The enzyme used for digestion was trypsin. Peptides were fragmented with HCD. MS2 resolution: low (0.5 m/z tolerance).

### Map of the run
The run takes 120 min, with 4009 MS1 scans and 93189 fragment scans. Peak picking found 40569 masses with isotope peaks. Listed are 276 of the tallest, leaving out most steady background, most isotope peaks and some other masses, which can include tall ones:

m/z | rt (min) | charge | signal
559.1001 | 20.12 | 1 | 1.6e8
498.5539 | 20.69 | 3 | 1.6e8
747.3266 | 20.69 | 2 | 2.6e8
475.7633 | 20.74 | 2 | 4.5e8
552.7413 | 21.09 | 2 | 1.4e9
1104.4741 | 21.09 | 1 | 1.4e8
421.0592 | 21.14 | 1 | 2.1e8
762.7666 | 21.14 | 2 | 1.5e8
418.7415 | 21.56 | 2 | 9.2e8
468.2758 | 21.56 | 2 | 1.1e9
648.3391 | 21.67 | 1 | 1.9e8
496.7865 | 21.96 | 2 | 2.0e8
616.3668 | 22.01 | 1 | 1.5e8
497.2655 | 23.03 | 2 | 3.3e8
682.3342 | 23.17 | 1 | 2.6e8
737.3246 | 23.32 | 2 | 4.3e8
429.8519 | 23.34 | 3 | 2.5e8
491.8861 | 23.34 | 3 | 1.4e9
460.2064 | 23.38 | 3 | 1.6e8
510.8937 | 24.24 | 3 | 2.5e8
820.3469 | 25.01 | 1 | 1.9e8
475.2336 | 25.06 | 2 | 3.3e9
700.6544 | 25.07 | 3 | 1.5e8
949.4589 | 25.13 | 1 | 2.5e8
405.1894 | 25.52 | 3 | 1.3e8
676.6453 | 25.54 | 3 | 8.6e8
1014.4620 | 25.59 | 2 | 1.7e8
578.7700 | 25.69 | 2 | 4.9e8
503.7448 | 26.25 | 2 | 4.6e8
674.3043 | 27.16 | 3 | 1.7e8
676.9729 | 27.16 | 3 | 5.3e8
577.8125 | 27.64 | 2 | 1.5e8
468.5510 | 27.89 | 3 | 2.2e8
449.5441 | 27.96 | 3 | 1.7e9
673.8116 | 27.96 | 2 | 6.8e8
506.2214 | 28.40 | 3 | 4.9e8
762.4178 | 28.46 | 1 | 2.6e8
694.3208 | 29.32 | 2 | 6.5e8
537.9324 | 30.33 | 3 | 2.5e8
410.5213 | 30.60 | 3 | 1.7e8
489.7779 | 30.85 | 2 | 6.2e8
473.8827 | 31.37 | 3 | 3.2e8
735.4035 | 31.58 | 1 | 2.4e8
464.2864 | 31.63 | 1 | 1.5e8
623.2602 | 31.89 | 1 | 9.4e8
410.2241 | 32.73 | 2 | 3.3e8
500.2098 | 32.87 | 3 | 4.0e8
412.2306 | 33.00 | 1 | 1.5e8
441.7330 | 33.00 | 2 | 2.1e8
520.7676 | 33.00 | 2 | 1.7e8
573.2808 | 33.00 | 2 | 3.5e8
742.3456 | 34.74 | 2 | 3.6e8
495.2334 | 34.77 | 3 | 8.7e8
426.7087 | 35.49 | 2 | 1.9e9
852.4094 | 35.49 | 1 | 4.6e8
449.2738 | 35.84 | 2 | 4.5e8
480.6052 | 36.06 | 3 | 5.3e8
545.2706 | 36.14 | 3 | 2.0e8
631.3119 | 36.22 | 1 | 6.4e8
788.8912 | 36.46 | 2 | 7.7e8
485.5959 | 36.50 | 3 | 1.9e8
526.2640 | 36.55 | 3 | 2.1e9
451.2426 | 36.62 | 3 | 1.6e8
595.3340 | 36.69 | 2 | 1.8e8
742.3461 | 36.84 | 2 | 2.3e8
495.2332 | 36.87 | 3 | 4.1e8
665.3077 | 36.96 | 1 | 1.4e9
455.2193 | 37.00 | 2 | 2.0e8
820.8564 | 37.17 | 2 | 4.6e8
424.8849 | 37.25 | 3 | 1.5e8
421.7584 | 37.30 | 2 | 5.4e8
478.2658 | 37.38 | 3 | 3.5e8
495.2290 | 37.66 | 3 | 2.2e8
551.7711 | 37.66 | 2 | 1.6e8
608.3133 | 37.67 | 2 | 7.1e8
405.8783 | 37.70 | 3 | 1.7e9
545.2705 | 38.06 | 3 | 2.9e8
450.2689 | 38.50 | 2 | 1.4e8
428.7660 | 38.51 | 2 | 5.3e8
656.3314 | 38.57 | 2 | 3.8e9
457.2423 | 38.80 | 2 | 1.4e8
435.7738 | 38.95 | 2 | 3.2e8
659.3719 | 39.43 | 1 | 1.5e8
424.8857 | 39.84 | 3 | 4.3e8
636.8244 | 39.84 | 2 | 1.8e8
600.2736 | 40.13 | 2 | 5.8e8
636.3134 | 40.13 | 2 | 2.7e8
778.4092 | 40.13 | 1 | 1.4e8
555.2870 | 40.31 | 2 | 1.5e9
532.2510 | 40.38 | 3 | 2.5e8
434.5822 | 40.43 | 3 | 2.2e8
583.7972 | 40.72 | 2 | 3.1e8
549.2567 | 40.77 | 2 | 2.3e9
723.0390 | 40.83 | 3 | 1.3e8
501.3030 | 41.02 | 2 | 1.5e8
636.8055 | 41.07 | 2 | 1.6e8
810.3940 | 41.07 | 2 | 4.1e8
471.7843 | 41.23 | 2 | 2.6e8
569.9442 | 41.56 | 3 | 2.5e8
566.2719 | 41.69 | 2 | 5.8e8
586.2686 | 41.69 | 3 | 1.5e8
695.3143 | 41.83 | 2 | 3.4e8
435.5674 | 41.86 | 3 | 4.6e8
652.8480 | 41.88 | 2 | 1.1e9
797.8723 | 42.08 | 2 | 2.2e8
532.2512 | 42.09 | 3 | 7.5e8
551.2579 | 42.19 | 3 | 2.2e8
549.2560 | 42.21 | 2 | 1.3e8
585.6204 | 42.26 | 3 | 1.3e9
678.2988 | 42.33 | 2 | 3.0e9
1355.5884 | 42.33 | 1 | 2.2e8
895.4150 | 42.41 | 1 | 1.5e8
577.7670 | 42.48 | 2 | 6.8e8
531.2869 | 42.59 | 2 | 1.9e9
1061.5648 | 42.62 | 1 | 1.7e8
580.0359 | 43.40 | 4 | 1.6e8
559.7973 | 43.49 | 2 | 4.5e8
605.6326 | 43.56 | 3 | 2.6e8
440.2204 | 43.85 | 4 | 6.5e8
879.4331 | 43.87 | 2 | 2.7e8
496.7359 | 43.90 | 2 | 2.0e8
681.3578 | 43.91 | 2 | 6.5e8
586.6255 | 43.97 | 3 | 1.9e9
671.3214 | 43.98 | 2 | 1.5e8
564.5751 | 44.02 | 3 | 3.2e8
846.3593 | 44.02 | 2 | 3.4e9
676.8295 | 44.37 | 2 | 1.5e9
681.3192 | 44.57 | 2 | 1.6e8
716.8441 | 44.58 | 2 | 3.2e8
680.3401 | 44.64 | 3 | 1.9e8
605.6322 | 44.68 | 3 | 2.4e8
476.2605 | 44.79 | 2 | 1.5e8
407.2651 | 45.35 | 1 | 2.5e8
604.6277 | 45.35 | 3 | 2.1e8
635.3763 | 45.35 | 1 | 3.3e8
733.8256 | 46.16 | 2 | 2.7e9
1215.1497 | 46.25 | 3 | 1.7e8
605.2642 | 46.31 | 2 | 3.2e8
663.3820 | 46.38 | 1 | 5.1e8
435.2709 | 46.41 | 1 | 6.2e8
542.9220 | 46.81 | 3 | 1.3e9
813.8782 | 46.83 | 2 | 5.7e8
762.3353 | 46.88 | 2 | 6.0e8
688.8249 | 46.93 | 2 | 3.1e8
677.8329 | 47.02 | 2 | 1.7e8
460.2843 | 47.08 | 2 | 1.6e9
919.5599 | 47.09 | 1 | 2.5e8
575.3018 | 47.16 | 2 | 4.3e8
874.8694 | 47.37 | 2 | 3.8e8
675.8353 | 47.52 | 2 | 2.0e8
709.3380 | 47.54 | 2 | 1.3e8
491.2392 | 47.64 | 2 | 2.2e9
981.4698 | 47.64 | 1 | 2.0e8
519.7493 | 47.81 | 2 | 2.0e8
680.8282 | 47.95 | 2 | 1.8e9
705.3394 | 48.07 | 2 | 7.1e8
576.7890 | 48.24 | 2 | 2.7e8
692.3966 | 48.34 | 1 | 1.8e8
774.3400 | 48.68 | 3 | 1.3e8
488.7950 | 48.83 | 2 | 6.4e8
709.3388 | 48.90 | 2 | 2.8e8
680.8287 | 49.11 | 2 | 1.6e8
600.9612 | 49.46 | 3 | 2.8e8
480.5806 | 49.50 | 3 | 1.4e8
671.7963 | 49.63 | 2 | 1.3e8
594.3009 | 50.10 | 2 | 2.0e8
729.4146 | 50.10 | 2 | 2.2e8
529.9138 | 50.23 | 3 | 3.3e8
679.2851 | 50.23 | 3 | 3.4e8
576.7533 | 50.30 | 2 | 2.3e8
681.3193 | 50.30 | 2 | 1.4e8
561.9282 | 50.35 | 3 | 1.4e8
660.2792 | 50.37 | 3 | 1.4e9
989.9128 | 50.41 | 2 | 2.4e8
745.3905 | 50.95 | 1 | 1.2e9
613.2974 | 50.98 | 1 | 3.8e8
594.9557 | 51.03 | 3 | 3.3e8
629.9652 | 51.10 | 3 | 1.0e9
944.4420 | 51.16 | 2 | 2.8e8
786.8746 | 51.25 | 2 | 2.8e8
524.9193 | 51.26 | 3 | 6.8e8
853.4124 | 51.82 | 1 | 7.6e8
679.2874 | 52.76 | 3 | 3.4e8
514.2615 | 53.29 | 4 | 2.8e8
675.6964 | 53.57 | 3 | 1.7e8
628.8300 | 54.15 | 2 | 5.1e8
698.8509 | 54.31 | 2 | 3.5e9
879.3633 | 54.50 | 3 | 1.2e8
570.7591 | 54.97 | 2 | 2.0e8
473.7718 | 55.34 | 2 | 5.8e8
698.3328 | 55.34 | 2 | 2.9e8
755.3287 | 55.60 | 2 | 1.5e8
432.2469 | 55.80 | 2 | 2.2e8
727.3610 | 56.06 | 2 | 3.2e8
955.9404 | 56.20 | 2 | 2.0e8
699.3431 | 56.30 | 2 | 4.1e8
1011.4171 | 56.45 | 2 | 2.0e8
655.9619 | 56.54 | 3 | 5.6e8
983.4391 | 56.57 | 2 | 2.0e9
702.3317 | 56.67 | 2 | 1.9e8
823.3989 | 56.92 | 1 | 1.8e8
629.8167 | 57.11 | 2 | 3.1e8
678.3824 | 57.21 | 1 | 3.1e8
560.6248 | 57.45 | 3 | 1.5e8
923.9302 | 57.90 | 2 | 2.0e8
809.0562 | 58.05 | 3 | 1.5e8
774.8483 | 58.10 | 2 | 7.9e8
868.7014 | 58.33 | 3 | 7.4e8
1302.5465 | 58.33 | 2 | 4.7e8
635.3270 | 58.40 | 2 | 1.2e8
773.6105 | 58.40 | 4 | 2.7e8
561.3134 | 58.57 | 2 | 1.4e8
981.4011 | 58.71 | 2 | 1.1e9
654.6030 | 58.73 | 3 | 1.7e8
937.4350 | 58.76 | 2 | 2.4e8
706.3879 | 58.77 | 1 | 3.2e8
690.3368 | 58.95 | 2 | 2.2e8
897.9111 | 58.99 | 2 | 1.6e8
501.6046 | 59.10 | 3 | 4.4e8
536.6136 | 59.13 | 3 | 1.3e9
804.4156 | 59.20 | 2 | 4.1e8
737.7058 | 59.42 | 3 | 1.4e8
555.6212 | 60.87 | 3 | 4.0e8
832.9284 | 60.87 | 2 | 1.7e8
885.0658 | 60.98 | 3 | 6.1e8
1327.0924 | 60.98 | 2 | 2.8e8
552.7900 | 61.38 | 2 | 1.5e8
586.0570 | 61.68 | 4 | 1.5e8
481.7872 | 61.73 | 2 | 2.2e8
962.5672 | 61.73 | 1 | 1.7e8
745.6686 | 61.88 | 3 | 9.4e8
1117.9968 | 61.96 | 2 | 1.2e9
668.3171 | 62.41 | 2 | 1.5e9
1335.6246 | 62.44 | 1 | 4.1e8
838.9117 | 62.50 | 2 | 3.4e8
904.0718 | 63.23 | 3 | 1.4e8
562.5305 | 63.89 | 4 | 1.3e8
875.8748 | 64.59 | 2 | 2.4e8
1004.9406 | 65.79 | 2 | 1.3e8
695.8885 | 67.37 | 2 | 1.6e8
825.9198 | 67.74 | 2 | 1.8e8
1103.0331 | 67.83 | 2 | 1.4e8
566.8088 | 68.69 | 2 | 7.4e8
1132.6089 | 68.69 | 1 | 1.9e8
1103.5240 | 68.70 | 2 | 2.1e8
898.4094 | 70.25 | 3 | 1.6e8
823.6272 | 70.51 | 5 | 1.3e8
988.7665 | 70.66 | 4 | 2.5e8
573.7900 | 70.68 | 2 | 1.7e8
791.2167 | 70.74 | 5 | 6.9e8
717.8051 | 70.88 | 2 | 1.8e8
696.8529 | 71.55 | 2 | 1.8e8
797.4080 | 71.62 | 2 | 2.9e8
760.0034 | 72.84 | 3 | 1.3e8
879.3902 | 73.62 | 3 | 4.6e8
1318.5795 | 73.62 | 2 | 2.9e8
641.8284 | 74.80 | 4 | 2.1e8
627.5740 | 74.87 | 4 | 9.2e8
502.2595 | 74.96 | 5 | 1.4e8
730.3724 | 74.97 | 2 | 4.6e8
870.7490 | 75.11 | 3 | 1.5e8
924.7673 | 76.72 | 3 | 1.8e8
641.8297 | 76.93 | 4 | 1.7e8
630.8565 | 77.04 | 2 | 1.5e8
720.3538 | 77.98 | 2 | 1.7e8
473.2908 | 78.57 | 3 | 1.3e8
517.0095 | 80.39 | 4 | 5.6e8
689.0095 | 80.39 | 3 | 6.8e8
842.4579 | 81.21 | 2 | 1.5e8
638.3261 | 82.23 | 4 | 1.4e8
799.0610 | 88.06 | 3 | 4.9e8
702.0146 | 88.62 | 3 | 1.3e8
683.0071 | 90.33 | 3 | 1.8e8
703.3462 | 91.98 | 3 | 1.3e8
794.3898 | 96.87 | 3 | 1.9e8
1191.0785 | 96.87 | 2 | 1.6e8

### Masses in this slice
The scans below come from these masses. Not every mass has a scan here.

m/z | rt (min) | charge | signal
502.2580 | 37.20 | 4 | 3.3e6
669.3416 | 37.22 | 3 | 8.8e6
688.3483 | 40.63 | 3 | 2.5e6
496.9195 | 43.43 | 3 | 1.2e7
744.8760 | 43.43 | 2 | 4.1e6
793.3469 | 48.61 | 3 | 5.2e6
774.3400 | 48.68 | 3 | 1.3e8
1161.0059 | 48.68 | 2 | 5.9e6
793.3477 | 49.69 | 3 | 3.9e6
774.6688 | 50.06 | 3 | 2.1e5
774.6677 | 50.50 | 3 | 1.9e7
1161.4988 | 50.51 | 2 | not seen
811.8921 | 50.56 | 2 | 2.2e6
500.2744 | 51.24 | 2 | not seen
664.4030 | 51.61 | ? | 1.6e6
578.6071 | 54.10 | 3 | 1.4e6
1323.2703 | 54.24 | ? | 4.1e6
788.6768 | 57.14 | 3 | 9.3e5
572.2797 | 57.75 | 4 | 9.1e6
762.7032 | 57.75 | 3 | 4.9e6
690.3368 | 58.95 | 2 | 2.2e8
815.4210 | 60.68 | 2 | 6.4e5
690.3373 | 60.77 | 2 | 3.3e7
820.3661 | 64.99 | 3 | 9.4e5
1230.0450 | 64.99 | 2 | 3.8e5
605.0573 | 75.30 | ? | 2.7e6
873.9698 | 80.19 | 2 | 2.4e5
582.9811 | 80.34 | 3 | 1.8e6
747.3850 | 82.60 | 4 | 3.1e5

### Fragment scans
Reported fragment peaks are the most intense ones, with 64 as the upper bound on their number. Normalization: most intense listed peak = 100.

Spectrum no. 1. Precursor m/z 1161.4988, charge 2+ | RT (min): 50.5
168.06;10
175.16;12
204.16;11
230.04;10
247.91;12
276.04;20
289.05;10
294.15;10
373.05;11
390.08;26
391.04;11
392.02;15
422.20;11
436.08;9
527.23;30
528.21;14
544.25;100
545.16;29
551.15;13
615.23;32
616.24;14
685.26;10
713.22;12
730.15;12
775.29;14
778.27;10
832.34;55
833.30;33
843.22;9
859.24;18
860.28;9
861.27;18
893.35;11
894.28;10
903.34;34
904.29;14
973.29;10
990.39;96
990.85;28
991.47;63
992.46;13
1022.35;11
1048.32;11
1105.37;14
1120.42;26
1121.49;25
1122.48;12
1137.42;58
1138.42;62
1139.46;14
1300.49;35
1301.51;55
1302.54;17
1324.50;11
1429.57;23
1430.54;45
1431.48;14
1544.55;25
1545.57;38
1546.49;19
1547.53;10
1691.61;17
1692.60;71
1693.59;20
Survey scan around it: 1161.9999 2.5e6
Candidate peptides: {"IN[Deamidated]NC[Carbamidomethyl]KFDEYFSAGC[Carbamidomethyl]APGSQR": "40%", "INN[Deamidated]C[Carbamidomethyl]KFDEYFSAGC[Carbamidomethyl]APGSQR": "35%", "another sequence or form": "25%"}
Peaks accounted for under the best match:
ion	m/z
y1+	175.16
y3+	390.08
y5+	544.25
y6+	615.23
y7+	775.29
y8+	832.34
y9+	903.34
y10+	990.39
y11+	1137.42
y12+	1300.49
y13+	1429.57
y14+	1544.55
y15+	1691.61
y17++	990.85
y19++	1105.37
b6+	778.27
b7+	893.35
b8+	1022.35
y3-NH3+	373.05
y5-NH3+	527.23
y10-NH3+	973.29
y11-NH3+	1120.42
y5-NH3+ isotope	528.21
y5+ isotope	545.16
y6+ isotope	616.24
y8+ isotope	833.30
y9+ isotope	904.29

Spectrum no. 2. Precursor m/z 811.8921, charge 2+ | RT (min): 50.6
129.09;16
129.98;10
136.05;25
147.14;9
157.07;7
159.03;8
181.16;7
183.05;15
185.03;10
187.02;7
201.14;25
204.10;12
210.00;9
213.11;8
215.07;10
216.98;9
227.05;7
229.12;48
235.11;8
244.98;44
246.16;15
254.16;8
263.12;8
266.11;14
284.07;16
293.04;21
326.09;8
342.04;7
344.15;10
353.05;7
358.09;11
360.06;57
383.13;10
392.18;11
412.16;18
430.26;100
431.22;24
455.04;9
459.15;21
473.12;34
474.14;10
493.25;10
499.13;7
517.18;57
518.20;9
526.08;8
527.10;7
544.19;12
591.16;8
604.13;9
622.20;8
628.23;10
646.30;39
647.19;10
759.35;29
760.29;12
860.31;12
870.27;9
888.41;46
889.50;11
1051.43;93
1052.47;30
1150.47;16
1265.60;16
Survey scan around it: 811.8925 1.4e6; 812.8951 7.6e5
Candidate peptides: {"LDEDVYEIESPSVK": "99%"}
Peaks accounted for:
ion	m/z
y1+	147.14
y2+	246.16
y4+	430.26
y5+	517.18
y6+	646.30
y7+	759.35
y8+	888.41
y9+	1051.43
y10+	1150.47
y11+	1265.60
b2+	229.12
b3+	358.09
b4+	473.12
y1-H2O+	129.09
y4-H2O+	412.16
y5-H2O+	499.13
y6-H2O+	628.23
b4-H2O+	455.04
a2+	201.14
a5+	544.19
imm. Y	136.05
y4+ isotope	431.22
b4+ isotope	474.14
y5+ isotope	518.20
y6+ isotope	647.19
y7+ isotope	760.29
y8+ isotope	889.50
y9+ isotope	1052.47

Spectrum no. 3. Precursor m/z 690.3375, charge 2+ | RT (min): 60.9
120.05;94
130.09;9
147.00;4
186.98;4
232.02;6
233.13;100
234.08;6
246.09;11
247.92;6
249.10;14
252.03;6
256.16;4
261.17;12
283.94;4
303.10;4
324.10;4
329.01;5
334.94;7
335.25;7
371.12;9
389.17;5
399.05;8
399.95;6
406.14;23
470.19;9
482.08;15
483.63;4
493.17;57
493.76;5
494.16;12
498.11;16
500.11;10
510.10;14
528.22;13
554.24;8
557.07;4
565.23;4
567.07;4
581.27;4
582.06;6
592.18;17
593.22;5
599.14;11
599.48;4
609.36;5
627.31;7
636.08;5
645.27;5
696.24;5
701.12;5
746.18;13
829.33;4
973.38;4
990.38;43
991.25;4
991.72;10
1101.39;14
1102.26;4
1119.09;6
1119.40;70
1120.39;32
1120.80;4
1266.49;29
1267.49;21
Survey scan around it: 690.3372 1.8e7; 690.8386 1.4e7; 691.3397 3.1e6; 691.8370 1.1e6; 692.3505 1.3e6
Candidate peptides: {"IFEN[Ammonia-loss]GPFVSC[Carbamidomethyl]VK": "75%", "another sequence or form": "25%"}
Peaks accounted for:
ion	m/z
y1+	147.00
y2+	246.09
y3+	406.14
y4+	493.17
y5+	592.18
y9+	990.38
y10+	1119.40
y11+	1266.49
b2+	261.17
y1-NH3+	130.09
y3-NH3+	389.17
y9-NH3+	973.38
y10-H2O+	1101.39
b4-NH3+	470.19
a2+	233.13
imm. F	120.05
y5+ isotope	593.22
y9+ isotope	991.25
y10-H2O+ isotope	1102.26
y10+ isotope	1120.39
y11+ isotope	1267.49

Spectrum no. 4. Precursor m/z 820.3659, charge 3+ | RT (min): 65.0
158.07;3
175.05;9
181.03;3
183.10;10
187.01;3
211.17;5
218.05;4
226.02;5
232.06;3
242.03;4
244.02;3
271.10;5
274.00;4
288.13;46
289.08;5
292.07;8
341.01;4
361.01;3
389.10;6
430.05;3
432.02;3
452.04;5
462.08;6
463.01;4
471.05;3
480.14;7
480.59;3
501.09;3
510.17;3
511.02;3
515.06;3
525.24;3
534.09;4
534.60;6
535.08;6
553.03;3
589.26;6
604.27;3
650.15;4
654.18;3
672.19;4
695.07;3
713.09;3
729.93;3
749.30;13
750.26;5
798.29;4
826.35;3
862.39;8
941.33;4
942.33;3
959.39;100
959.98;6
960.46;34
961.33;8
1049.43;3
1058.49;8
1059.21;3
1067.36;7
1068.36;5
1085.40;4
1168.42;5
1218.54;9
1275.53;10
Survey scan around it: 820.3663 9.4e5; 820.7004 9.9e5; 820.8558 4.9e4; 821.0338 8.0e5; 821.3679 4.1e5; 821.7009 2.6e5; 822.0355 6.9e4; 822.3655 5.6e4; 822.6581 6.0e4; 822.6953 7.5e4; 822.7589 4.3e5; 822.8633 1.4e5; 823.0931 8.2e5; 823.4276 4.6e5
Candidate peptides: {"YQC[Carbamidomethyl]TC[Carbamidomethyl]LDGSVGC[Carbamidomethyl]VPLC[Carbamidomethyl]SVDIR": "99%"}
Peaks accounted for:
ion	m/z
y1+	175.05
y2+	288.13
y5+	589.26
y6+	749.30
y7+	862.39
y8+	959.39
y9+	1058.49
y10+	1218.54
y11+	1275.53
b2+	292.07
b3+	452.04
b5+	713.09
b6+	826.35
b7+	941.33
b9+	1085.40
y1-NH3+	158.07
y2-NH3+	271.10
b9-H2O+	1067.36
a6+	798.29
y6+ isotope	750.26
b7+ isotope	942.33

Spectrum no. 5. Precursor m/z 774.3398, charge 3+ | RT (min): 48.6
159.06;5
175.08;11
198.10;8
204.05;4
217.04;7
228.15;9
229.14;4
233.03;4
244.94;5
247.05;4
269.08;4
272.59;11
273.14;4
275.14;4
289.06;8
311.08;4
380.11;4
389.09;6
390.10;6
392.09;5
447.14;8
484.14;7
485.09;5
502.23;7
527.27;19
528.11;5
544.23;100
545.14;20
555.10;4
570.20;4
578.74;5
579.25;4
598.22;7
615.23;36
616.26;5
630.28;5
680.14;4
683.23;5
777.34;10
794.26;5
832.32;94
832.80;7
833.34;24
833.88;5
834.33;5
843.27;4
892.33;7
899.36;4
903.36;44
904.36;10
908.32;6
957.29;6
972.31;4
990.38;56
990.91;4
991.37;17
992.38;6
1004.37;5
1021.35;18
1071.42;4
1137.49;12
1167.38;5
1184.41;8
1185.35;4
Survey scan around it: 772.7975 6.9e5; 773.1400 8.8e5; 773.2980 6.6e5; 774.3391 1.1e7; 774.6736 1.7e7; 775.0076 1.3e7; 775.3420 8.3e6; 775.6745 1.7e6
Candidate peptides: {"INNC[Carbamidomethyl]KFDEYFSAGC[Carbamidomethyl]APGSQR": "99%"}
Peaks accounted for:
ion	m/z
y1+	175.08
y3+	390.10
y4+	447.14
y5+	544.23
y5++	272.59
y6+	615.23
y8+	832.32
y9+	903.36
y11+	1137.49
b2+	228.15
b4+	502.23
b5+	630.28
b6+	777.34
b6++	389.09
b7+	892.33
b8+	1021.35
b9+	1184.41
y5-NH3+	527.27
y6-NH3+	598.22
b4-H2O+	484.14
b8-NH3+	1004.37
b9-NH3+	1167.38
y10+ or y17++	990.38
y5-NH3+ isotope	528.11
y5+ isotope	545.14
y6+ isotope	616.26
y9+ isotope	904.36
b9+ isotope	1185.35

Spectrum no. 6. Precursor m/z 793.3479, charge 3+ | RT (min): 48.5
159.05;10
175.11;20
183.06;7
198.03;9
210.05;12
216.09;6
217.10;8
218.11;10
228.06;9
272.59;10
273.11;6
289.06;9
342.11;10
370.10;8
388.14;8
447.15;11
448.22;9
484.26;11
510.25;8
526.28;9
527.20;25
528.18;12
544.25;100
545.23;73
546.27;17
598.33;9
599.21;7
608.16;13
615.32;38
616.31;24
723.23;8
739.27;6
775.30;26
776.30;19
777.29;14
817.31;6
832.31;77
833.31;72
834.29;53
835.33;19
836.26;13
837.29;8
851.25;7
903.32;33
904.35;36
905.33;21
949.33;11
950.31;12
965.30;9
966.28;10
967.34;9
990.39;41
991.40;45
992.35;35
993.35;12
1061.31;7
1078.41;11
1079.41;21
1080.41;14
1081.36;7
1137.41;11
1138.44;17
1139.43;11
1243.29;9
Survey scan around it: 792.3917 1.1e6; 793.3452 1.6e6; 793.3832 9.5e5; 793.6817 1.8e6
Candidate peptides: {"INNC[Carbamidomethyl]KFD[Carbamidomethyl]EYFSAGC[Carbamidomethyl]APGSQR": "40%", "INNC[Carbamidomethyl]K[Carbamidomethyl]FDEYFSAGC[Carbamidomethyl]APGSQR": "20%", "INNC[Carbamidomethyl]KFDE[Carbamidomethyl]YFSAGC[Carbamidomethyl]APGSQR": "10%", "another sequence or form": "30%"}
Peaks accounted for under the best match:
ion	m/z
y1+	175.11
y4+	447.15
y5+	544.25
y5++	272.59
y6+	615.32
y7+	775.30
y7++	388.14
y8+	832.31
y9+	903.32
y10+	990.39
y11+	1137.41
b2+	228.06
b3+	342.11
b7+	949.33
b8+	1078.41
b16++	966.28
y5-H2O+	526.28
y5-NH3+	527.20
y6-NH3+	598.33
b2-H2O+	210.05
b8-NH3+	1061.31

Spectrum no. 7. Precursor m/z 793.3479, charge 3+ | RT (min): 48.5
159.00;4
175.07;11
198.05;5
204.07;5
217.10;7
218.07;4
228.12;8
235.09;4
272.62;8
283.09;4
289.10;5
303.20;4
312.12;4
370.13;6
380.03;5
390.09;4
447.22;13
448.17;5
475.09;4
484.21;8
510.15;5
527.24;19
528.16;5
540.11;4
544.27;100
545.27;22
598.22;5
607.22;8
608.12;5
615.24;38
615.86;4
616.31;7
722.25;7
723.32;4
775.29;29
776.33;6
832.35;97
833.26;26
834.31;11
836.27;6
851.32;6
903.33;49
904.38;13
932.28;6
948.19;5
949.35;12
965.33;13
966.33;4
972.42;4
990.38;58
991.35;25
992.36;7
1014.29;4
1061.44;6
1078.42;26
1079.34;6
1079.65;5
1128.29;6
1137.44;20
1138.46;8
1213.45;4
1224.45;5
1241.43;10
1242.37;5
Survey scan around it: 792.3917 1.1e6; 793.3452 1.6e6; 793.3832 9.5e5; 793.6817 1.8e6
Candidate peptides: {"INNC[Carbamidomethyl]K[Carbamidomethyl]FDEYFSAGC[Carbamidomethyl]APGSQR": "50%", "INNC[Carbamidomethyl]KFD[Carbamidomethyl]EYFSAGC[Carbamidomethyl]APGSQR": "10%", "[Carbamidomethyl]-INNC[Carbamidomethyl]KFDEYFSAGC[Carbamidomethyl]APGSQR": "10%", "another sequence or form": "30%"}
Peaks accounted for under the best match:
ion	m/z
y1+	175.07
y2+	303.20
y3+	390.09
y4+	447.22
y5+	544.27
y5++	272.62
y6+	615.24
y7+	775.29
y8+	832.35
y9+	903.33
y10+	990.38
y11+	1137.44
b2+	228.12
b7+	949.35
b8+	1078.42
b9+	1241.43
y5-NH3+	527.24
y6-NH3+	598.22
y10-H2O+	972.42
b4-H2O+	484.21
b8-NH3+	1061.44
b9-NH3+	1224.45
a9+	1213.45
y4+ isotope	448.17
y5-NH3+ isotope	528.16
y5+ isotope	545.27
y7+ isotope	776.33
y8+ isotope	833.26
y9+ isotope	904.38
y10+ isotope	991.35
b8+ isotope	1079.34
y11+ isotope	1138.46
b9+ isotope	1242.37

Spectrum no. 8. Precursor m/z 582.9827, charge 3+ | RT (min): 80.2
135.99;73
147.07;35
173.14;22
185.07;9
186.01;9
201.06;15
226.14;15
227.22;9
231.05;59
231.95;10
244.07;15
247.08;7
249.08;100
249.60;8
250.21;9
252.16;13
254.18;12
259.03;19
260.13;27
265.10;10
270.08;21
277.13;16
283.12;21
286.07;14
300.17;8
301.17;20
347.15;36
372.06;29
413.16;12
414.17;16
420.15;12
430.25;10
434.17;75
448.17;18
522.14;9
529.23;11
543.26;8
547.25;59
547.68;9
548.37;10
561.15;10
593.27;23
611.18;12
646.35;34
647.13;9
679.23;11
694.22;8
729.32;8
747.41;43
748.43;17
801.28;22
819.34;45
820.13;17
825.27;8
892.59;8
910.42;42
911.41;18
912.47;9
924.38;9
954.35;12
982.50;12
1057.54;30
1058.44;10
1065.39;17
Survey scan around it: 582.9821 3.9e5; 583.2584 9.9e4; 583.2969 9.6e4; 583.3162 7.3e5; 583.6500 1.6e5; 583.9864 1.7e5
Candidate peptides: {"EFLGDKFYTVISSLK": "99%"}
Peaks accounted for:
ion	m/z
y1+	147.07
y2+	260.13
y3+	347.15
y4+	434.17
y5+	547.25
y6+	646.35
y7+	747.41
y8+	910.42
y9+	1057.54
y10++	593.27
y12++	679.23
b2+	277.13
y7-H2O+	729.32
y8-H2O+	892.59
b2-H2O+	259.03
b7-H2O+	819.34
a2+	249.08
y9++ or y5-H2O+	529.23
imm. Y	135.99
y7+ isotope	748.43
y8+ isotope	911.41
y9+ isotope	1058.44

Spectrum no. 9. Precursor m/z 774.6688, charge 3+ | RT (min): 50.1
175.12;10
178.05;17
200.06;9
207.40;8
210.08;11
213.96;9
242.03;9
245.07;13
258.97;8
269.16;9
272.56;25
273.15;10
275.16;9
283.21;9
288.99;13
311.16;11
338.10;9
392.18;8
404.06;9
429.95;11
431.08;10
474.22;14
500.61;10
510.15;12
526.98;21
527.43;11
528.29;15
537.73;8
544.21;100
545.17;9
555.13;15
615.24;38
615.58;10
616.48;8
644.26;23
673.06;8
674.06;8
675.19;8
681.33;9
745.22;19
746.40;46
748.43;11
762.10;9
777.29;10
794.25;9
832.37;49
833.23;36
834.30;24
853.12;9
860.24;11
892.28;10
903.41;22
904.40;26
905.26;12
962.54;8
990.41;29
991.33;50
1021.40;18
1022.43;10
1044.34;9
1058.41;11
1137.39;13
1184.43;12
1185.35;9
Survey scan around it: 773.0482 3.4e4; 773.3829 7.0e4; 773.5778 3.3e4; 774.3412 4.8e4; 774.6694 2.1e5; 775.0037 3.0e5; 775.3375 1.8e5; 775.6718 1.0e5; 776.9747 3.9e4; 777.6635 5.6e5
Candidate peptides: {"IN[Deamidated]NC[Carbamidomethyl]KFDEYFSAGC[Carbamidomethyl]APGSQR": "30%", "INNC[Carbamidomethyl]KFDEYFSAGC[Carbamidomethyl]APGSQ[Deamidated]R": "15%", "INNC[Carbamidomethyl]KFDEYFSAGC[Carbamidomethyl]APGSQR with an M+1 precursor": "15%", "INN[Deamidated]C[Carbamidomethyl]KFDEYFSAGC[Carbamidomethyl]APGSQR": "10%", "another sequence or form": "30%"}
Peaks accounted for under the best match:
ion	m/z
y1+	175.12
y5+	544.21
y6+	615.24
y8+	832.37
y9+	903.41
y11+	1137.39
y10+ or y17++	990.41
y5+ isotope	545.17

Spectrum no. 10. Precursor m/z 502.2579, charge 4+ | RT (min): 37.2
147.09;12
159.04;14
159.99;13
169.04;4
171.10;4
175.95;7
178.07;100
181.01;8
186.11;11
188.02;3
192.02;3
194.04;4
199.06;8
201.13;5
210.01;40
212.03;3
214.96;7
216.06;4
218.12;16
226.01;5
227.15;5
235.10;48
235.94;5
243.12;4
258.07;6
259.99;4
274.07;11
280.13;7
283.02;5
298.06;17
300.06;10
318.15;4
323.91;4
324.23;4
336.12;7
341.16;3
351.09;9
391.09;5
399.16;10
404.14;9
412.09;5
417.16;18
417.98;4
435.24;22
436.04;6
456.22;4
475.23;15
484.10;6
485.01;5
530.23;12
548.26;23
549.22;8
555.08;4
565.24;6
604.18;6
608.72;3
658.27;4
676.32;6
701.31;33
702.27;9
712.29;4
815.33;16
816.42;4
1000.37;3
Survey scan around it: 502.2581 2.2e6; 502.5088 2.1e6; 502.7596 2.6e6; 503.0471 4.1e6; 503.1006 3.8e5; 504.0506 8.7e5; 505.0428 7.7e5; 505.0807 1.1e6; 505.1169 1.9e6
Candidate peptides: {"HPTVLQNTDGKNPEAWAK": "99%"}
Peaks accounted for:
ion	m/z
y1+	147.09
y2+	218.12
y3+	404.14
y4+	475.23
y5+	604.18
y6+	701.31
y6++	351.09
y7+	815.33
y11++	608.72
b2+	235.10
b3+	336.12
b4+	435.24
b5+	548.26
b6+	676.32
y2-NH3+	201.13
b3-H2O+	318.15
b4-H2O+	417.16
b5-H2O+	530.23
imm. W	159.04
b4-H2O+ isotope	417.98
b4+ isotope	436.04
y6+ isotope	702.27
y7+ isotope	816.42

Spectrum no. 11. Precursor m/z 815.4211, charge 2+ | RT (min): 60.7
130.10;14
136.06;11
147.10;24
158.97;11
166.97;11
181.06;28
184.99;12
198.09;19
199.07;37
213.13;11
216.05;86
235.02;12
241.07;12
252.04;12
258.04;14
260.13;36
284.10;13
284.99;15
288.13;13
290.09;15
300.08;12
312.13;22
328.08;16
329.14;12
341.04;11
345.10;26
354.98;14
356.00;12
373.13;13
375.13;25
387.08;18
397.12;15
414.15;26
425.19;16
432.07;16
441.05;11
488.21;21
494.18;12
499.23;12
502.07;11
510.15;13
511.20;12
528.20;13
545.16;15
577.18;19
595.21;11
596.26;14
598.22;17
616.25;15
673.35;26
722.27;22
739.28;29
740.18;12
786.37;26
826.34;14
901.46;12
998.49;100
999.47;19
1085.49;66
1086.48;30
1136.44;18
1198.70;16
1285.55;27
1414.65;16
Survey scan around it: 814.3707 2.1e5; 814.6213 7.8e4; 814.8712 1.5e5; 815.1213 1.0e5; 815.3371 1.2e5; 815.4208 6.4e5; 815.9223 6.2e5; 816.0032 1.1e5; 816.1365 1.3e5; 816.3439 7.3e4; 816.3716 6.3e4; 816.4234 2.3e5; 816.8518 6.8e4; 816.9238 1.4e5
Candidate peptides: {"SQESLSPDLGQLDLK": "99%"}
Peaks accounted for:
ion	m/z
y1+	147.10
y2+	260.13
y3+	375.13
y4+	488.21
y5+	616.25
y6+	673.35
y7+	786.37
y8+	901.46
y9+	998.49
y10+	1085.49
y11+	1198.70
y12+	1285.55
y13+	1414.65
b2+	216.05
b3+	345.10
b4+	432.07
b5+	545.16
b2-H2O+	198.09
b2-NH3+	199.07
b3-NH3+	328.08
b4-H2O+	414.15
b5-NH3+	528.20
b8-H2O+	826.34
y9+ isotope	999.47
y10+ isotope	1086.48

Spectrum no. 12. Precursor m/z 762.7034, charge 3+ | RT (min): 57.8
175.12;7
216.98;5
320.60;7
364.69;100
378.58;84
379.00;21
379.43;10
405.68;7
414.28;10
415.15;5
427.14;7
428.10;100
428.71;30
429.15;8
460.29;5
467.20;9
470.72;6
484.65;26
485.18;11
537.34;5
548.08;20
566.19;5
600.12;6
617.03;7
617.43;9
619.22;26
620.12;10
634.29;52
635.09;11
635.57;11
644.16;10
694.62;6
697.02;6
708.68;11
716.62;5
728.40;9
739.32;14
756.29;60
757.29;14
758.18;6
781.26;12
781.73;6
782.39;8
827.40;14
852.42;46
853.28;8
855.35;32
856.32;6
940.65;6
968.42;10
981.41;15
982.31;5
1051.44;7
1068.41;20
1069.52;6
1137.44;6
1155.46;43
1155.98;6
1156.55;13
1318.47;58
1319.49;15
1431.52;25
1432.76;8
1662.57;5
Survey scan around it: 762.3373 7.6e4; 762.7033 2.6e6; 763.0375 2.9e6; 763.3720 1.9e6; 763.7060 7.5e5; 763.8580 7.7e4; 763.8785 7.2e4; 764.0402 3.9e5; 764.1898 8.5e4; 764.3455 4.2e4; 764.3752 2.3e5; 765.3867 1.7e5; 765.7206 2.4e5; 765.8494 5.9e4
Candidate peptides: {"FREDAHVLYSSEAFPTNFR": "99%"}
Peaks accounted for:
ion	m/z
y1+	175.12
y4+	537.34
y5+	634.29
y6+	781.26
y7+	852.42
y7++	427.14
y8+	981.41
y9+	1068.41
y10+	1155.46
y11+	1318.47
y12+	1431.52
y12++	716.62
b3++	216.98
b4+	548.08
b5+	619.22
b6+	756.29
b6++	378.58
b7+	855.35
b7++	428.10
b8+	968.42
b8++	484.65
b9++	566.19
y9-NH3+	1051.44
y10-H2O+	1137.44
b6-NH3+	739.32
b11-H2O++	644.16
b12-H2O++	708.68
b5+ isotope	620.12
b6+ isotope	757.29
y7+ isotope	853.28
b7+ isotope	856.32
y8+ isotope	982.31
y9+ isotope	1069.52
y11+ isotope	1319.49

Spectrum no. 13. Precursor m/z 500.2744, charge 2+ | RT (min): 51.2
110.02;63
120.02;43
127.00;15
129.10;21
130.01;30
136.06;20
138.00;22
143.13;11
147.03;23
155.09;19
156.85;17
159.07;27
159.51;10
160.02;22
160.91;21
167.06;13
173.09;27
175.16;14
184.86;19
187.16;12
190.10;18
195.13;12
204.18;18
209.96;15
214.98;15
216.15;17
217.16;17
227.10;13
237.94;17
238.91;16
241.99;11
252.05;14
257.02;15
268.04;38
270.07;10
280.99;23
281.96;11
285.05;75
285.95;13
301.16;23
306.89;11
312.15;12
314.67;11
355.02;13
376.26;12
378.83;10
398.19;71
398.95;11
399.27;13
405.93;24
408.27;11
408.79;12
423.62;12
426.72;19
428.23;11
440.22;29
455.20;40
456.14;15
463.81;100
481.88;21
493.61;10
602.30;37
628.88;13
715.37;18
Candidate peptides: {"FHLFGPPGK": "99%"}
Peaks accounted for:
ion	m/z
y1+	147.03
y2+	204.18
y3+	301.16
y5+	455.20
y6+	602.30
y7+	715.37
b2+	285.05
y1-H2O+	129.10
y1-NH3+	130.01
a2+	257.02
y4+ or b3+	398.19
imm. H	110.02
y5+ isotope	456.14

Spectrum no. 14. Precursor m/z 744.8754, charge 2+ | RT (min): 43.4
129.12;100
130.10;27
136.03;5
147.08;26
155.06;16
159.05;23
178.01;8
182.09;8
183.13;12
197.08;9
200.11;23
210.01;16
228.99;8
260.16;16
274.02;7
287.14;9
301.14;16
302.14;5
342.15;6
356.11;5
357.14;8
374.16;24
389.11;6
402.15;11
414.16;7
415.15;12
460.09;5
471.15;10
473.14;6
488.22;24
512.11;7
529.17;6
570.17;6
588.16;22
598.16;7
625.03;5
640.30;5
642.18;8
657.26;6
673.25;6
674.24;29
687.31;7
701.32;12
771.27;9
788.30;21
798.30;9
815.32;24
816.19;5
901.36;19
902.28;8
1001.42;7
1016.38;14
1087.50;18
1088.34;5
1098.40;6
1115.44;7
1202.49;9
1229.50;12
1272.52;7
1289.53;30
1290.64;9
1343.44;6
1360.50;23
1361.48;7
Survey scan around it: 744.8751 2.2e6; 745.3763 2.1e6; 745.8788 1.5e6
Candidate peptides: {"KASDADLNWNNLK": "99%"}
Peaks accounted for:
ion	m/z
y1+	147.08
y2+	260.16
y3+	374.16
y4+	488.22
y5+	674.24
y6+	788.30
y7+	901.36
y8+	1016.38
y9+	1087.50
y10+	1202.49
y11+	1289.53
y12+	1360.50
b2+	200.11
b3+	287.14
b4+	402.15
b5+	473.14
b6+	588.16
b7+	701.32
b8+	815.32
b9+	1001.42
b10+	1115.44
b11+	1229.50
y1-H2O+	129.12
y3-H2O+	356.11
y3-NH3+	357.14
y4-NH3+	471.15
y5-NH3+	657.26
y6-NH3+	771.27
y11-NH3+	1272.52
b2-H2O+	182.09
b2-NH3+	183.13
b6-H2O+	570.17
b8-NH3+	798.30
b10-NH3+	1098.40
a7+	673.25
imm. W	159.05
b8+ isotope	816.19
y7+ isotope	902.28
y9+ isotope	1088.34
y11+ isotope	1290.64
y12+ isotope	1361.48

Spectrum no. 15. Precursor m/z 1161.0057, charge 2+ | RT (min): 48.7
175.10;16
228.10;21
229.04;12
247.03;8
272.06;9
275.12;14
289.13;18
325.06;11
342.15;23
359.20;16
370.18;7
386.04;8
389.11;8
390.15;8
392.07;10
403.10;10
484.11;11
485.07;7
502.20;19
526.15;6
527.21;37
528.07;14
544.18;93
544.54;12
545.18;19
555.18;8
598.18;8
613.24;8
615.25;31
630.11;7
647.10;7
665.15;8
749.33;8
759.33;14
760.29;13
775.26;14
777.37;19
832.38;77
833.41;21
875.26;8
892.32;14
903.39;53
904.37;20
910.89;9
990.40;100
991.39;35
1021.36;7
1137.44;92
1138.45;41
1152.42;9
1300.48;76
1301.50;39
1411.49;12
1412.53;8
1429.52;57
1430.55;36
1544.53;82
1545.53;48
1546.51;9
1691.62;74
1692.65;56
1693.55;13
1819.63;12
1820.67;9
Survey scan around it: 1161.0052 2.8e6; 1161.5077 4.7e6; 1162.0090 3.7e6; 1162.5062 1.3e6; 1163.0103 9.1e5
The same neutral mass as scan 5, in a different charge state and at about the same time. Shared peaks include that scan's b8+, y1+, y3+, y5+, y6+, y8+, y9+ and y11+.
Candidate peptides: {"INNC[Carbamidomethyl]KFDEYFSAGC[Carbamidomethyl]APGSQR": "99%"}
Peaks accounted for:
ion	m/z
y1+	175.10
y3+	390.15
y5+	544.18
y6+	615.25
y7+	775.26
y8+	832.38
y9+	903.39
y10+	990.40
y11+	1137.44
y12+	1300.48
y13+	1429.52
y14+	1544.53
y15+	1691.62
y16+	1819.63
y16++	910.89
b2+	228.10
b3+	342.15
b4+	502.20
b5+	630.11
b6+	777.37
b7+	892.32
b8+	1021.36
y5-H2O+	526.15
y5-NH3+	527.21
y6-NH3+	598.18
y13-H2O+	1411.49
b3-NH3+	325.06
b4-H2O+	484.11
b5-NH3+	613.24
b6-H2O+	759.33
b7-NH3+	875.26
a6+	749.33
y5-NH3+ isotope	528.07
y8+ isotope	833.41
y9+ isotope	904.37
y10+ isotope	991.39
y11+ isotope	1138.45
y12+ isotope	1301.50
y13+ isotope	1430.55
y14+ isotope	1545.53
y15+ isotope	1692.65
y16+ isotope	1820.67

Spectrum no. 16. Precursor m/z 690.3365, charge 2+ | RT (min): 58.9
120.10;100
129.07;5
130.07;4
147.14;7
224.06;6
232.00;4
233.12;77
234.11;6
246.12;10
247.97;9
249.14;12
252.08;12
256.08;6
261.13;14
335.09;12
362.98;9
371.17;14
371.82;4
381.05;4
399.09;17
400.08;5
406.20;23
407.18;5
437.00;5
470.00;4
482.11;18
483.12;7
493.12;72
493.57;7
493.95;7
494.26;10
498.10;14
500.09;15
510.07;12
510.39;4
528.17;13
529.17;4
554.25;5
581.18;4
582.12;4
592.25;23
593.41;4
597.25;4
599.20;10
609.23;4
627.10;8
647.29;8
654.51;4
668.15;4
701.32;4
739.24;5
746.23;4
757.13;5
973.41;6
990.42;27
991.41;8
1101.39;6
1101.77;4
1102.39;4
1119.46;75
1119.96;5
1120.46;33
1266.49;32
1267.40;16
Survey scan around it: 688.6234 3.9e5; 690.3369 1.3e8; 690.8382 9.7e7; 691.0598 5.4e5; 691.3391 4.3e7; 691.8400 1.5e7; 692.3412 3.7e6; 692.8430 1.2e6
Candidate peptides: {"IFEN[Ammonia-loss]GPFVSC[Carbamidomethyl]VK": "75%", "another sequence or form": "25%"}
Peaks accounted for:
ion	m/z
y1+	147.14
y2+	246.12
y3+	406.20
y4+	493.12
y5+	592.25
y6+	739.24
y9+	990.42
y10+	1119.46
y11+	1266.49
b2+	261.13
y1-H2O+	129.07
y9-NH3+	973.41
y10-H2O+	1101.39
b4-NH3+	470.00
a2+	233.12
imm. F	120.10
y3+ isotope	407.18
y5+ isotope	593.41
y9+ isotope	991.41
y11+ isotope	1267.40

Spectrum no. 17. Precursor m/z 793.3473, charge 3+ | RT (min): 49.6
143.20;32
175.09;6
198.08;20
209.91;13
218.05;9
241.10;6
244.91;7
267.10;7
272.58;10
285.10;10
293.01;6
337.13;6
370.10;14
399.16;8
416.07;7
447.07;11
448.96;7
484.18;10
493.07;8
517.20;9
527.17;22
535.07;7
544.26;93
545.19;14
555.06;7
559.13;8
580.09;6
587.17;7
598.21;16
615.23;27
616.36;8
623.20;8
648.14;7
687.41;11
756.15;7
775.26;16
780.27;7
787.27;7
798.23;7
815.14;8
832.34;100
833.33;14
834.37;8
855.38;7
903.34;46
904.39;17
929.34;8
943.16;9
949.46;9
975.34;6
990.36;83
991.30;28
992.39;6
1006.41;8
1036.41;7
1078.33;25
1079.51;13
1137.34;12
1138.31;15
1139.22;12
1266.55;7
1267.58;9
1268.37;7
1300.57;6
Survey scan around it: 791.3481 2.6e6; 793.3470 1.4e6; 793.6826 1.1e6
Compared with scan 5, this peptide measures about 57.02 Da heavier. Shared peaks include that scan's y1+, y4+, y5+, y5++, y6+, y8+, y9+ and y11+. Moved by the same mass: that scan's b2+ to 285.10, b4+ to 559.13, b7+ to 949.46, b8+ to 1078.33.
Candidate peptides: {"[Carbamidomethyl]-INNC[Carbamidomethyl]KFDEYFSAGC[Carbamidomethyl]APGSQR": "75%", "another sequence or form": "25%"}
Peaks accounted for:
ion	m/z
y1+	175.09
y4+	447.07
y5+	544.26
y5++	272.58
y6+	615.23
y7+	775.26
y8+	832.34
y9+	903.34
y11+	1137.34
y12+	1300.57
b2+	285.10
b3+	399.16
b4+	559.13
b7+	949.46
b8+	1078.33
y5-NH3+	527.17
y6-NH3+	598.21
b2-H2O+	267.10
b2++ or a1+	143.20
y10+ or y17++	990.36
precursor-H2O+++	787.27
y5+ isotope	545.19
y6+ isotope	616.36
y8+ isotope	833.33
y9+ isotope	904.39
b8+ isotope	1079.51

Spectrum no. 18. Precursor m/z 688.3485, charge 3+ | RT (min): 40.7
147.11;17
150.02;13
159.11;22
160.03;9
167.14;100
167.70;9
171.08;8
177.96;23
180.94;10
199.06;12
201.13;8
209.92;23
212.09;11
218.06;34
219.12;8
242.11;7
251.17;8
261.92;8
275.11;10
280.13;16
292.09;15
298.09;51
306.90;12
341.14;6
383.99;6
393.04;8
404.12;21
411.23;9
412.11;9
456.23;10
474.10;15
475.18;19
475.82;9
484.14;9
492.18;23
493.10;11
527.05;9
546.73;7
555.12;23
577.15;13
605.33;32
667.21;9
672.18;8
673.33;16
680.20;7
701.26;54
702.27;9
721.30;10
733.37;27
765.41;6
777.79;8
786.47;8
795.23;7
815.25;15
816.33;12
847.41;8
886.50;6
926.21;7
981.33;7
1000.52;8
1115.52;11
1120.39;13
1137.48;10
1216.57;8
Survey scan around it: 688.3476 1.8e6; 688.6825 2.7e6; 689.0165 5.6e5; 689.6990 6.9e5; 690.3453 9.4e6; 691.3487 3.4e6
Relative to scan 10, this peptide measures about 57.02 Da heavier. The peaks in common include scan 10's y1+, y2+, y3+, y4+, y6+ and y7+. Moved by the same mass: scan 10's b2+ to 292.09, b3+ to 393.04, b4+ to 492.18, b5+ to 605.33, b6+ to 733.37.
Candidate peptides: {"H[Carbamidomethyl]PTVLQNTDGKNPEAWAK": "50%", "[Carbamidomethyl]-HPTVLQNTDGKNPEAWAK": "20%", "another sequence or form": "30%"}
Peaks accounted for under the best match:
ion	m/z
y1+	147.11
y2+	218.06
y3+	404.12
y4+	475.18
y6+	701.26
y7+	815.25
y9+	1000.52
y10+	1115.52
y11+	1216.57
y14++	786.47
y16++	886.50
b2+	292.09
b3+	393.04
b4+	492.18
b5+	605.33
b6+	733.37
b7+	847.41
b10+	1120.39
b14++	795.23
a1+	167.14
imm. W	159.11
y6+ isotope	702.27

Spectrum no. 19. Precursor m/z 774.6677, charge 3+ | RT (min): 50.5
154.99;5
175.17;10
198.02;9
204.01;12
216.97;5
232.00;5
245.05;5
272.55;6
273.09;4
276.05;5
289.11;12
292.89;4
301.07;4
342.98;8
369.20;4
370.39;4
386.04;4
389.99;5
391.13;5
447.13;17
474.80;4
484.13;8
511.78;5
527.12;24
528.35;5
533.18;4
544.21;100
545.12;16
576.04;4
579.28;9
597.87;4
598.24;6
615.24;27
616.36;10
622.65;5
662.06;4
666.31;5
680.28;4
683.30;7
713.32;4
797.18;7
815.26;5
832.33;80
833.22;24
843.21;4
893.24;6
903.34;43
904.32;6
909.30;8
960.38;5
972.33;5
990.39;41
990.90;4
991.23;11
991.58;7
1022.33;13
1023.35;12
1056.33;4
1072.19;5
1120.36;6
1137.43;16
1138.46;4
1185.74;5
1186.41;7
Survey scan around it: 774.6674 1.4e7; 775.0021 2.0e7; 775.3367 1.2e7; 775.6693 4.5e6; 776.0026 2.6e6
Against scan 5, the neutral mass is about 0.98 Da heavier. The peaks in common include scan 5's y1+, y4+, y5+, y5++, y6+, y8+, y9+ and y11+.
Candidate peptides: {"IN[Deamidated]NC[Carbamidomethyl]KFDEYFSAGC[Carbamidomethyl]APGSQR": "75%", "INN[Deamidated]C[Carbamidomethyl]KFDEYFSAGC[Carbamidomethyl]APGSQR": "20%"}
Peaks accounted for under the best match:
ion	m/z
y1+	175.17
y4+	447.13
y5+	544.21
y5++	272.55
y6+	615.24
y8+	832.33
y9+	903.34
y11+	1137.43
b7+	893.24
b8+	1022.33
b8++	511.78
y5-NH3+	527.12
y6-NH3+	598.24
y8-NH3+	815.26
y10-H2O+	972.33
y10+ or y17++	990.39
y5+ isotope	545.12
y6+ isotope	616.36
y8+ isotope	833.22
y9+ isotope	904.32
y11+ isotope	1138.46

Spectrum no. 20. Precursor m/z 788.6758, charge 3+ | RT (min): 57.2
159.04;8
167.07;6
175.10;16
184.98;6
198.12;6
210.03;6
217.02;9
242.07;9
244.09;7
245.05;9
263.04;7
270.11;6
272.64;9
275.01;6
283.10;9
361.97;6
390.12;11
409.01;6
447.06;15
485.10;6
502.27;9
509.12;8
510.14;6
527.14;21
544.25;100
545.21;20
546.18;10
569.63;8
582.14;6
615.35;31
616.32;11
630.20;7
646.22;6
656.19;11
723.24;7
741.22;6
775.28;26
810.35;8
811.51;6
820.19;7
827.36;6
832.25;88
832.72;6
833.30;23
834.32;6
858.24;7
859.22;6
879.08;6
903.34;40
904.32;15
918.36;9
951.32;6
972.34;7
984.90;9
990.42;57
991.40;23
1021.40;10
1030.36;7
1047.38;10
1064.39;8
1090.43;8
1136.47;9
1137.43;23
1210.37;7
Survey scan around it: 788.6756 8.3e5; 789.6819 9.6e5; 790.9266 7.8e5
Candidate peptides: no peptide assigned

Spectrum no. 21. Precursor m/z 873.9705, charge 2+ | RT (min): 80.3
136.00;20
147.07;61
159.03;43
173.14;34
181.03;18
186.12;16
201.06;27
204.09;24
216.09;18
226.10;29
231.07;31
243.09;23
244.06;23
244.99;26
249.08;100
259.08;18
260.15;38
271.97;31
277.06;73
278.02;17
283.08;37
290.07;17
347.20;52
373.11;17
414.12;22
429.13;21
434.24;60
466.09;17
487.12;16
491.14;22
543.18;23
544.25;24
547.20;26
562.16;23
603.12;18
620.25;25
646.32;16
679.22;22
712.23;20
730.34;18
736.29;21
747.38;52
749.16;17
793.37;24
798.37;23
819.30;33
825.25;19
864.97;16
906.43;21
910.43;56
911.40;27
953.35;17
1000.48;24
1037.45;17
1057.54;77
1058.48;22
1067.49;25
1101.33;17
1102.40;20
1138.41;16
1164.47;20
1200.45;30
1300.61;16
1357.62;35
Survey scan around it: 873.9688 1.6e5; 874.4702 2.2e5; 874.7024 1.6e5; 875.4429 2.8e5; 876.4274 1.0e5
The same neutral mass as scan 8, at another charge and at about the same time. The peaks in common include that scan's y2+, y3+, y4+, y5+, y6+, y7+, y8+ and y9+.
Candidate peptides: {"EFLGDKFYTVISSLK": "99%"}
Peaks accounted for:
ion	m/z
y1+	147.07
y2+	260.15
y3+	347.20
y4+	434.24
y5+	547.20
y6+	646.32
y7+	747.38
y8+	910.43
y9+	1057.54
y11+	1300.61
y12+	1357.62
b2+	277.06
b5+	562.16
b8+	1000.48
b9+	1101.33
b10+	1200.45
y2-NH3+	243.09
y7-NH3+	730.34
b2-H2O+	259.08
b4-H2O+	429.13
b5-H2O+	544.25
b7-H2O+	819.30
a2+	249.08
precursor-H2O++	864.97
imm. Y	136.00
y8+ isotope	911.40
y9+ isotope	1058.48

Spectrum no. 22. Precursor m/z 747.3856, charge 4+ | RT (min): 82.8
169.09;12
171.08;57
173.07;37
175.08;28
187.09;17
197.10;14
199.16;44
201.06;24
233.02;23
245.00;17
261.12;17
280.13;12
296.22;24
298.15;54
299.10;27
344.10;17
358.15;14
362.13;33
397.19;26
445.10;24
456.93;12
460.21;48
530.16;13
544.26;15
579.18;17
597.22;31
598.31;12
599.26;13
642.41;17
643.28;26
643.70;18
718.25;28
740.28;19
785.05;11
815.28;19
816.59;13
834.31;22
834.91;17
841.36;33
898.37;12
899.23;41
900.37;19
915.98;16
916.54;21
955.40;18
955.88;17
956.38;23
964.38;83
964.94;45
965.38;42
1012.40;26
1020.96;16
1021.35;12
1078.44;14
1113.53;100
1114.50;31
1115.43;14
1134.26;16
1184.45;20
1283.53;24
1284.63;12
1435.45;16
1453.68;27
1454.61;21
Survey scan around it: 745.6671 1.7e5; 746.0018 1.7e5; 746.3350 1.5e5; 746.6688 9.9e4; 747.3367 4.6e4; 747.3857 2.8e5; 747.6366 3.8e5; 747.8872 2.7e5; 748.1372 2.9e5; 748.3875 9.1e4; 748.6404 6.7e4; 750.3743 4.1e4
Candidate peptides: {"TPVVSLEDLPYTISM[Carbamidomethyl]VATISSQHGIDR": "50%", "TPVVSLE[Carbamidomethyl]DLPYTISMVATISSQHGIDR": "15%", "TPVVSLED[Carbamidomethyl]LPYTISMVATISSQHGIDR": "10%", "another sequence or form": "25%"}
Peaks accounted for under the best match:
ion	m/z
y1+	175.08
y4+	460.21
y5+	597.22
y8+	899.23
y9+	1012.40
y10+	1113.53
y11+	1184.45
y12+	1283.53
y12++	642.41
b3+	298.15
b4+	397.19
b8+	841.36
y13-H2O+	1453.68
b3-H2O+	280.13
a2+	171.08
b2+ or b4++	199.16
y5+ isotope	598.31
y8+ isotope	900.37
y10+ isotope	1114.50
y12+ isotope	1284.63
y13-H2O+ isotope	1454.61

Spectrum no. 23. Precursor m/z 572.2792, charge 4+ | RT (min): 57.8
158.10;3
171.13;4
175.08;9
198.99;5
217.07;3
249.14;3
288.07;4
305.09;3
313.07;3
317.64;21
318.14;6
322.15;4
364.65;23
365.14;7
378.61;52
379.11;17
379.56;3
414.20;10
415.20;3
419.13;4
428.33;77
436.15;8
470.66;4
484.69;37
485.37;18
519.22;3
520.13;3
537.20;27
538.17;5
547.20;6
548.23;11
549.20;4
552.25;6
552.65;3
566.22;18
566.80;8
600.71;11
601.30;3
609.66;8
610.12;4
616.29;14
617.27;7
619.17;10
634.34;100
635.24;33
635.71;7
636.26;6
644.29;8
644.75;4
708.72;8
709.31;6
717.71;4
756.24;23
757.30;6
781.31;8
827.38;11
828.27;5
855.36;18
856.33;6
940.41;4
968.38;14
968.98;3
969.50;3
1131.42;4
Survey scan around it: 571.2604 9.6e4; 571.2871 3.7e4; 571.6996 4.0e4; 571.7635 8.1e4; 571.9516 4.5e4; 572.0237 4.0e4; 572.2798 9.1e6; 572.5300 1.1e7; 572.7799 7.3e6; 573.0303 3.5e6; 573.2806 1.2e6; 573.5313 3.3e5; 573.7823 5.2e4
The same neutral mass as scan 12, in a different charge state and at about the same time. The peaks in common include scan 12's b7++, b8+, b8++, b9++, y1+, y4+, y5+ and y6+.
Candidate peptides: {"FREDAHVLYSSEAFPTNFR": "99%"}
Peaks accounted for:
ion	m/z
y1+	175.08
y2+	322.15
y3+	436.15
y4+	537.20
y5+	634.34
y5++	317.64
y6+	781.31
b3++	217.07
b4+	548.23
b5+	619.17
b6+	756.24
b6++	378.61
b7+	855.36
b7++	428.33
b8+	968.38
b8++	484.69
b9+	1131.42
b9++	566.22
b10++	609.66
b12++	717.71
y1-NH3+	158.10
y2-NH3+	305.09
y4-H2O+	519.22
y5-H2O+	616.29
b10-H2O++	600.71
b11-H2O++	644.29
a8+	940.41
a7+ or b14++	827.38
y4+ isotope	538.17
b4+ isotope	549.20
y5+ isotope	635.24
b6+ isotope	757.30
b7+ isotope	856.33

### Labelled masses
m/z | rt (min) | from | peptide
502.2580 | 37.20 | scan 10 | HPTVLQNTDGKNPEAWAK
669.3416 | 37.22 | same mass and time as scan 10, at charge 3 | HPTVLQNTDGKNPEAWAK
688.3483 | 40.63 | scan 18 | H[Carbamidomethyl]PTVLQNTDGKNPEAWAK (uncertain)
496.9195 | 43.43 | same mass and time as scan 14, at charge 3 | KASDADLNWNNLK
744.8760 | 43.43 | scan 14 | KASDADLNWNNLK
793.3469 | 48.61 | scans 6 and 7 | INNC[Carbamidomethyl]K[Carbamidomethyl]FDEYFSAGC[Carbamidomethyl]APGSQR (only a guess)
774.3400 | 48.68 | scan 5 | INNC[Carbamidomethyl]KFDEYFSAGC[Carbamidomethyl]APGSQR
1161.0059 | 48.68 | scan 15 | INNC[Carbamidomethyl]KFDEYFSAGC[Carbamidomethyl]APGSQR
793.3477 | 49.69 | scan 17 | [Carbamidomethyl]-INNC[Carbamidomethyl]KFDEYFSAGC[Carbamidomethyl]APGSQR (uncertain)
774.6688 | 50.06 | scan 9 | IN[Deamidated]NC[Carbamidomethyl]KFDEYFSAGC[Carbamidomethyl]APGSQR (only a guess)
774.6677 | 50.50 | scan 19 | IN[Deamidated]NC[Carbamidomethyl]KFDEYFSAGC[Carbamidomethyl]APGSQR (site uncertain)
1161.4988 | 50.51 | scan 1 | IN[Deamidated]NC[Carbamidomethyl]KFDEYFSAGC[Carbamidomethyl]APGSQR (only a guess)
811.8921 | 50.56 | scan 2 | LDEDVYEIESPSVK
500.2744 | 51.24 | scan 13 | FHLFGPPGK
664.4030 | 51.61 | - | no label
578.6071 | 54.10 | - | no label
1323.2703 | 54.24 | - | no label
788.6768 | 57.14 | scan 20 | no label
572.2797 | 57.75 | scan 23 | FREDAHVLYSSEAFPTNFR
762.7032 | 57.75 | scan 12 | FREDAHVLYSSEAFPTNFR
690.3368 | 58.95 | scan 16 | IFEN[Ammonia-loss]GPFVSC[Carbamidomethyl]VK (uncertain)
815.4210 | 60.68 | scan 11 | SQESLSPDLGQLDLK
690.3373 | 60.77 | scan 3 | IFEN[Ammonia-loss]GPFVSC[Carbamidomethyl]VK (uncertain)
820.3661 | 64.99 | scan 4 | YQC[Carbamidomethyl]TC[Carbamidomethyl]LDGSVGC[Carbamidomethyl]VPLC[Carbamidomethyl]SVDIR
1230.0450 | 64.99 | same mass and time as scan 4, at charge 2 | YQC[Carbamidomethyl]TC[Carbamidomethyl]LDGSVGC[Carbamidomethyl]VPLC[Carbamidomethyl]SVDIR
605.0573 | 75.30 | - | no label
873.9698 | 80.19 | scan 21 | EFLGDKFYTVISSLK
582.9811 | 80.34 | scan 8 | EFLGDKFYTVISSLK
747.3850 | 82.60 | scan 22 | TPVVSLEDLPYTISM[Carbamidomethyl]VATISSQHGIDR (only a guess)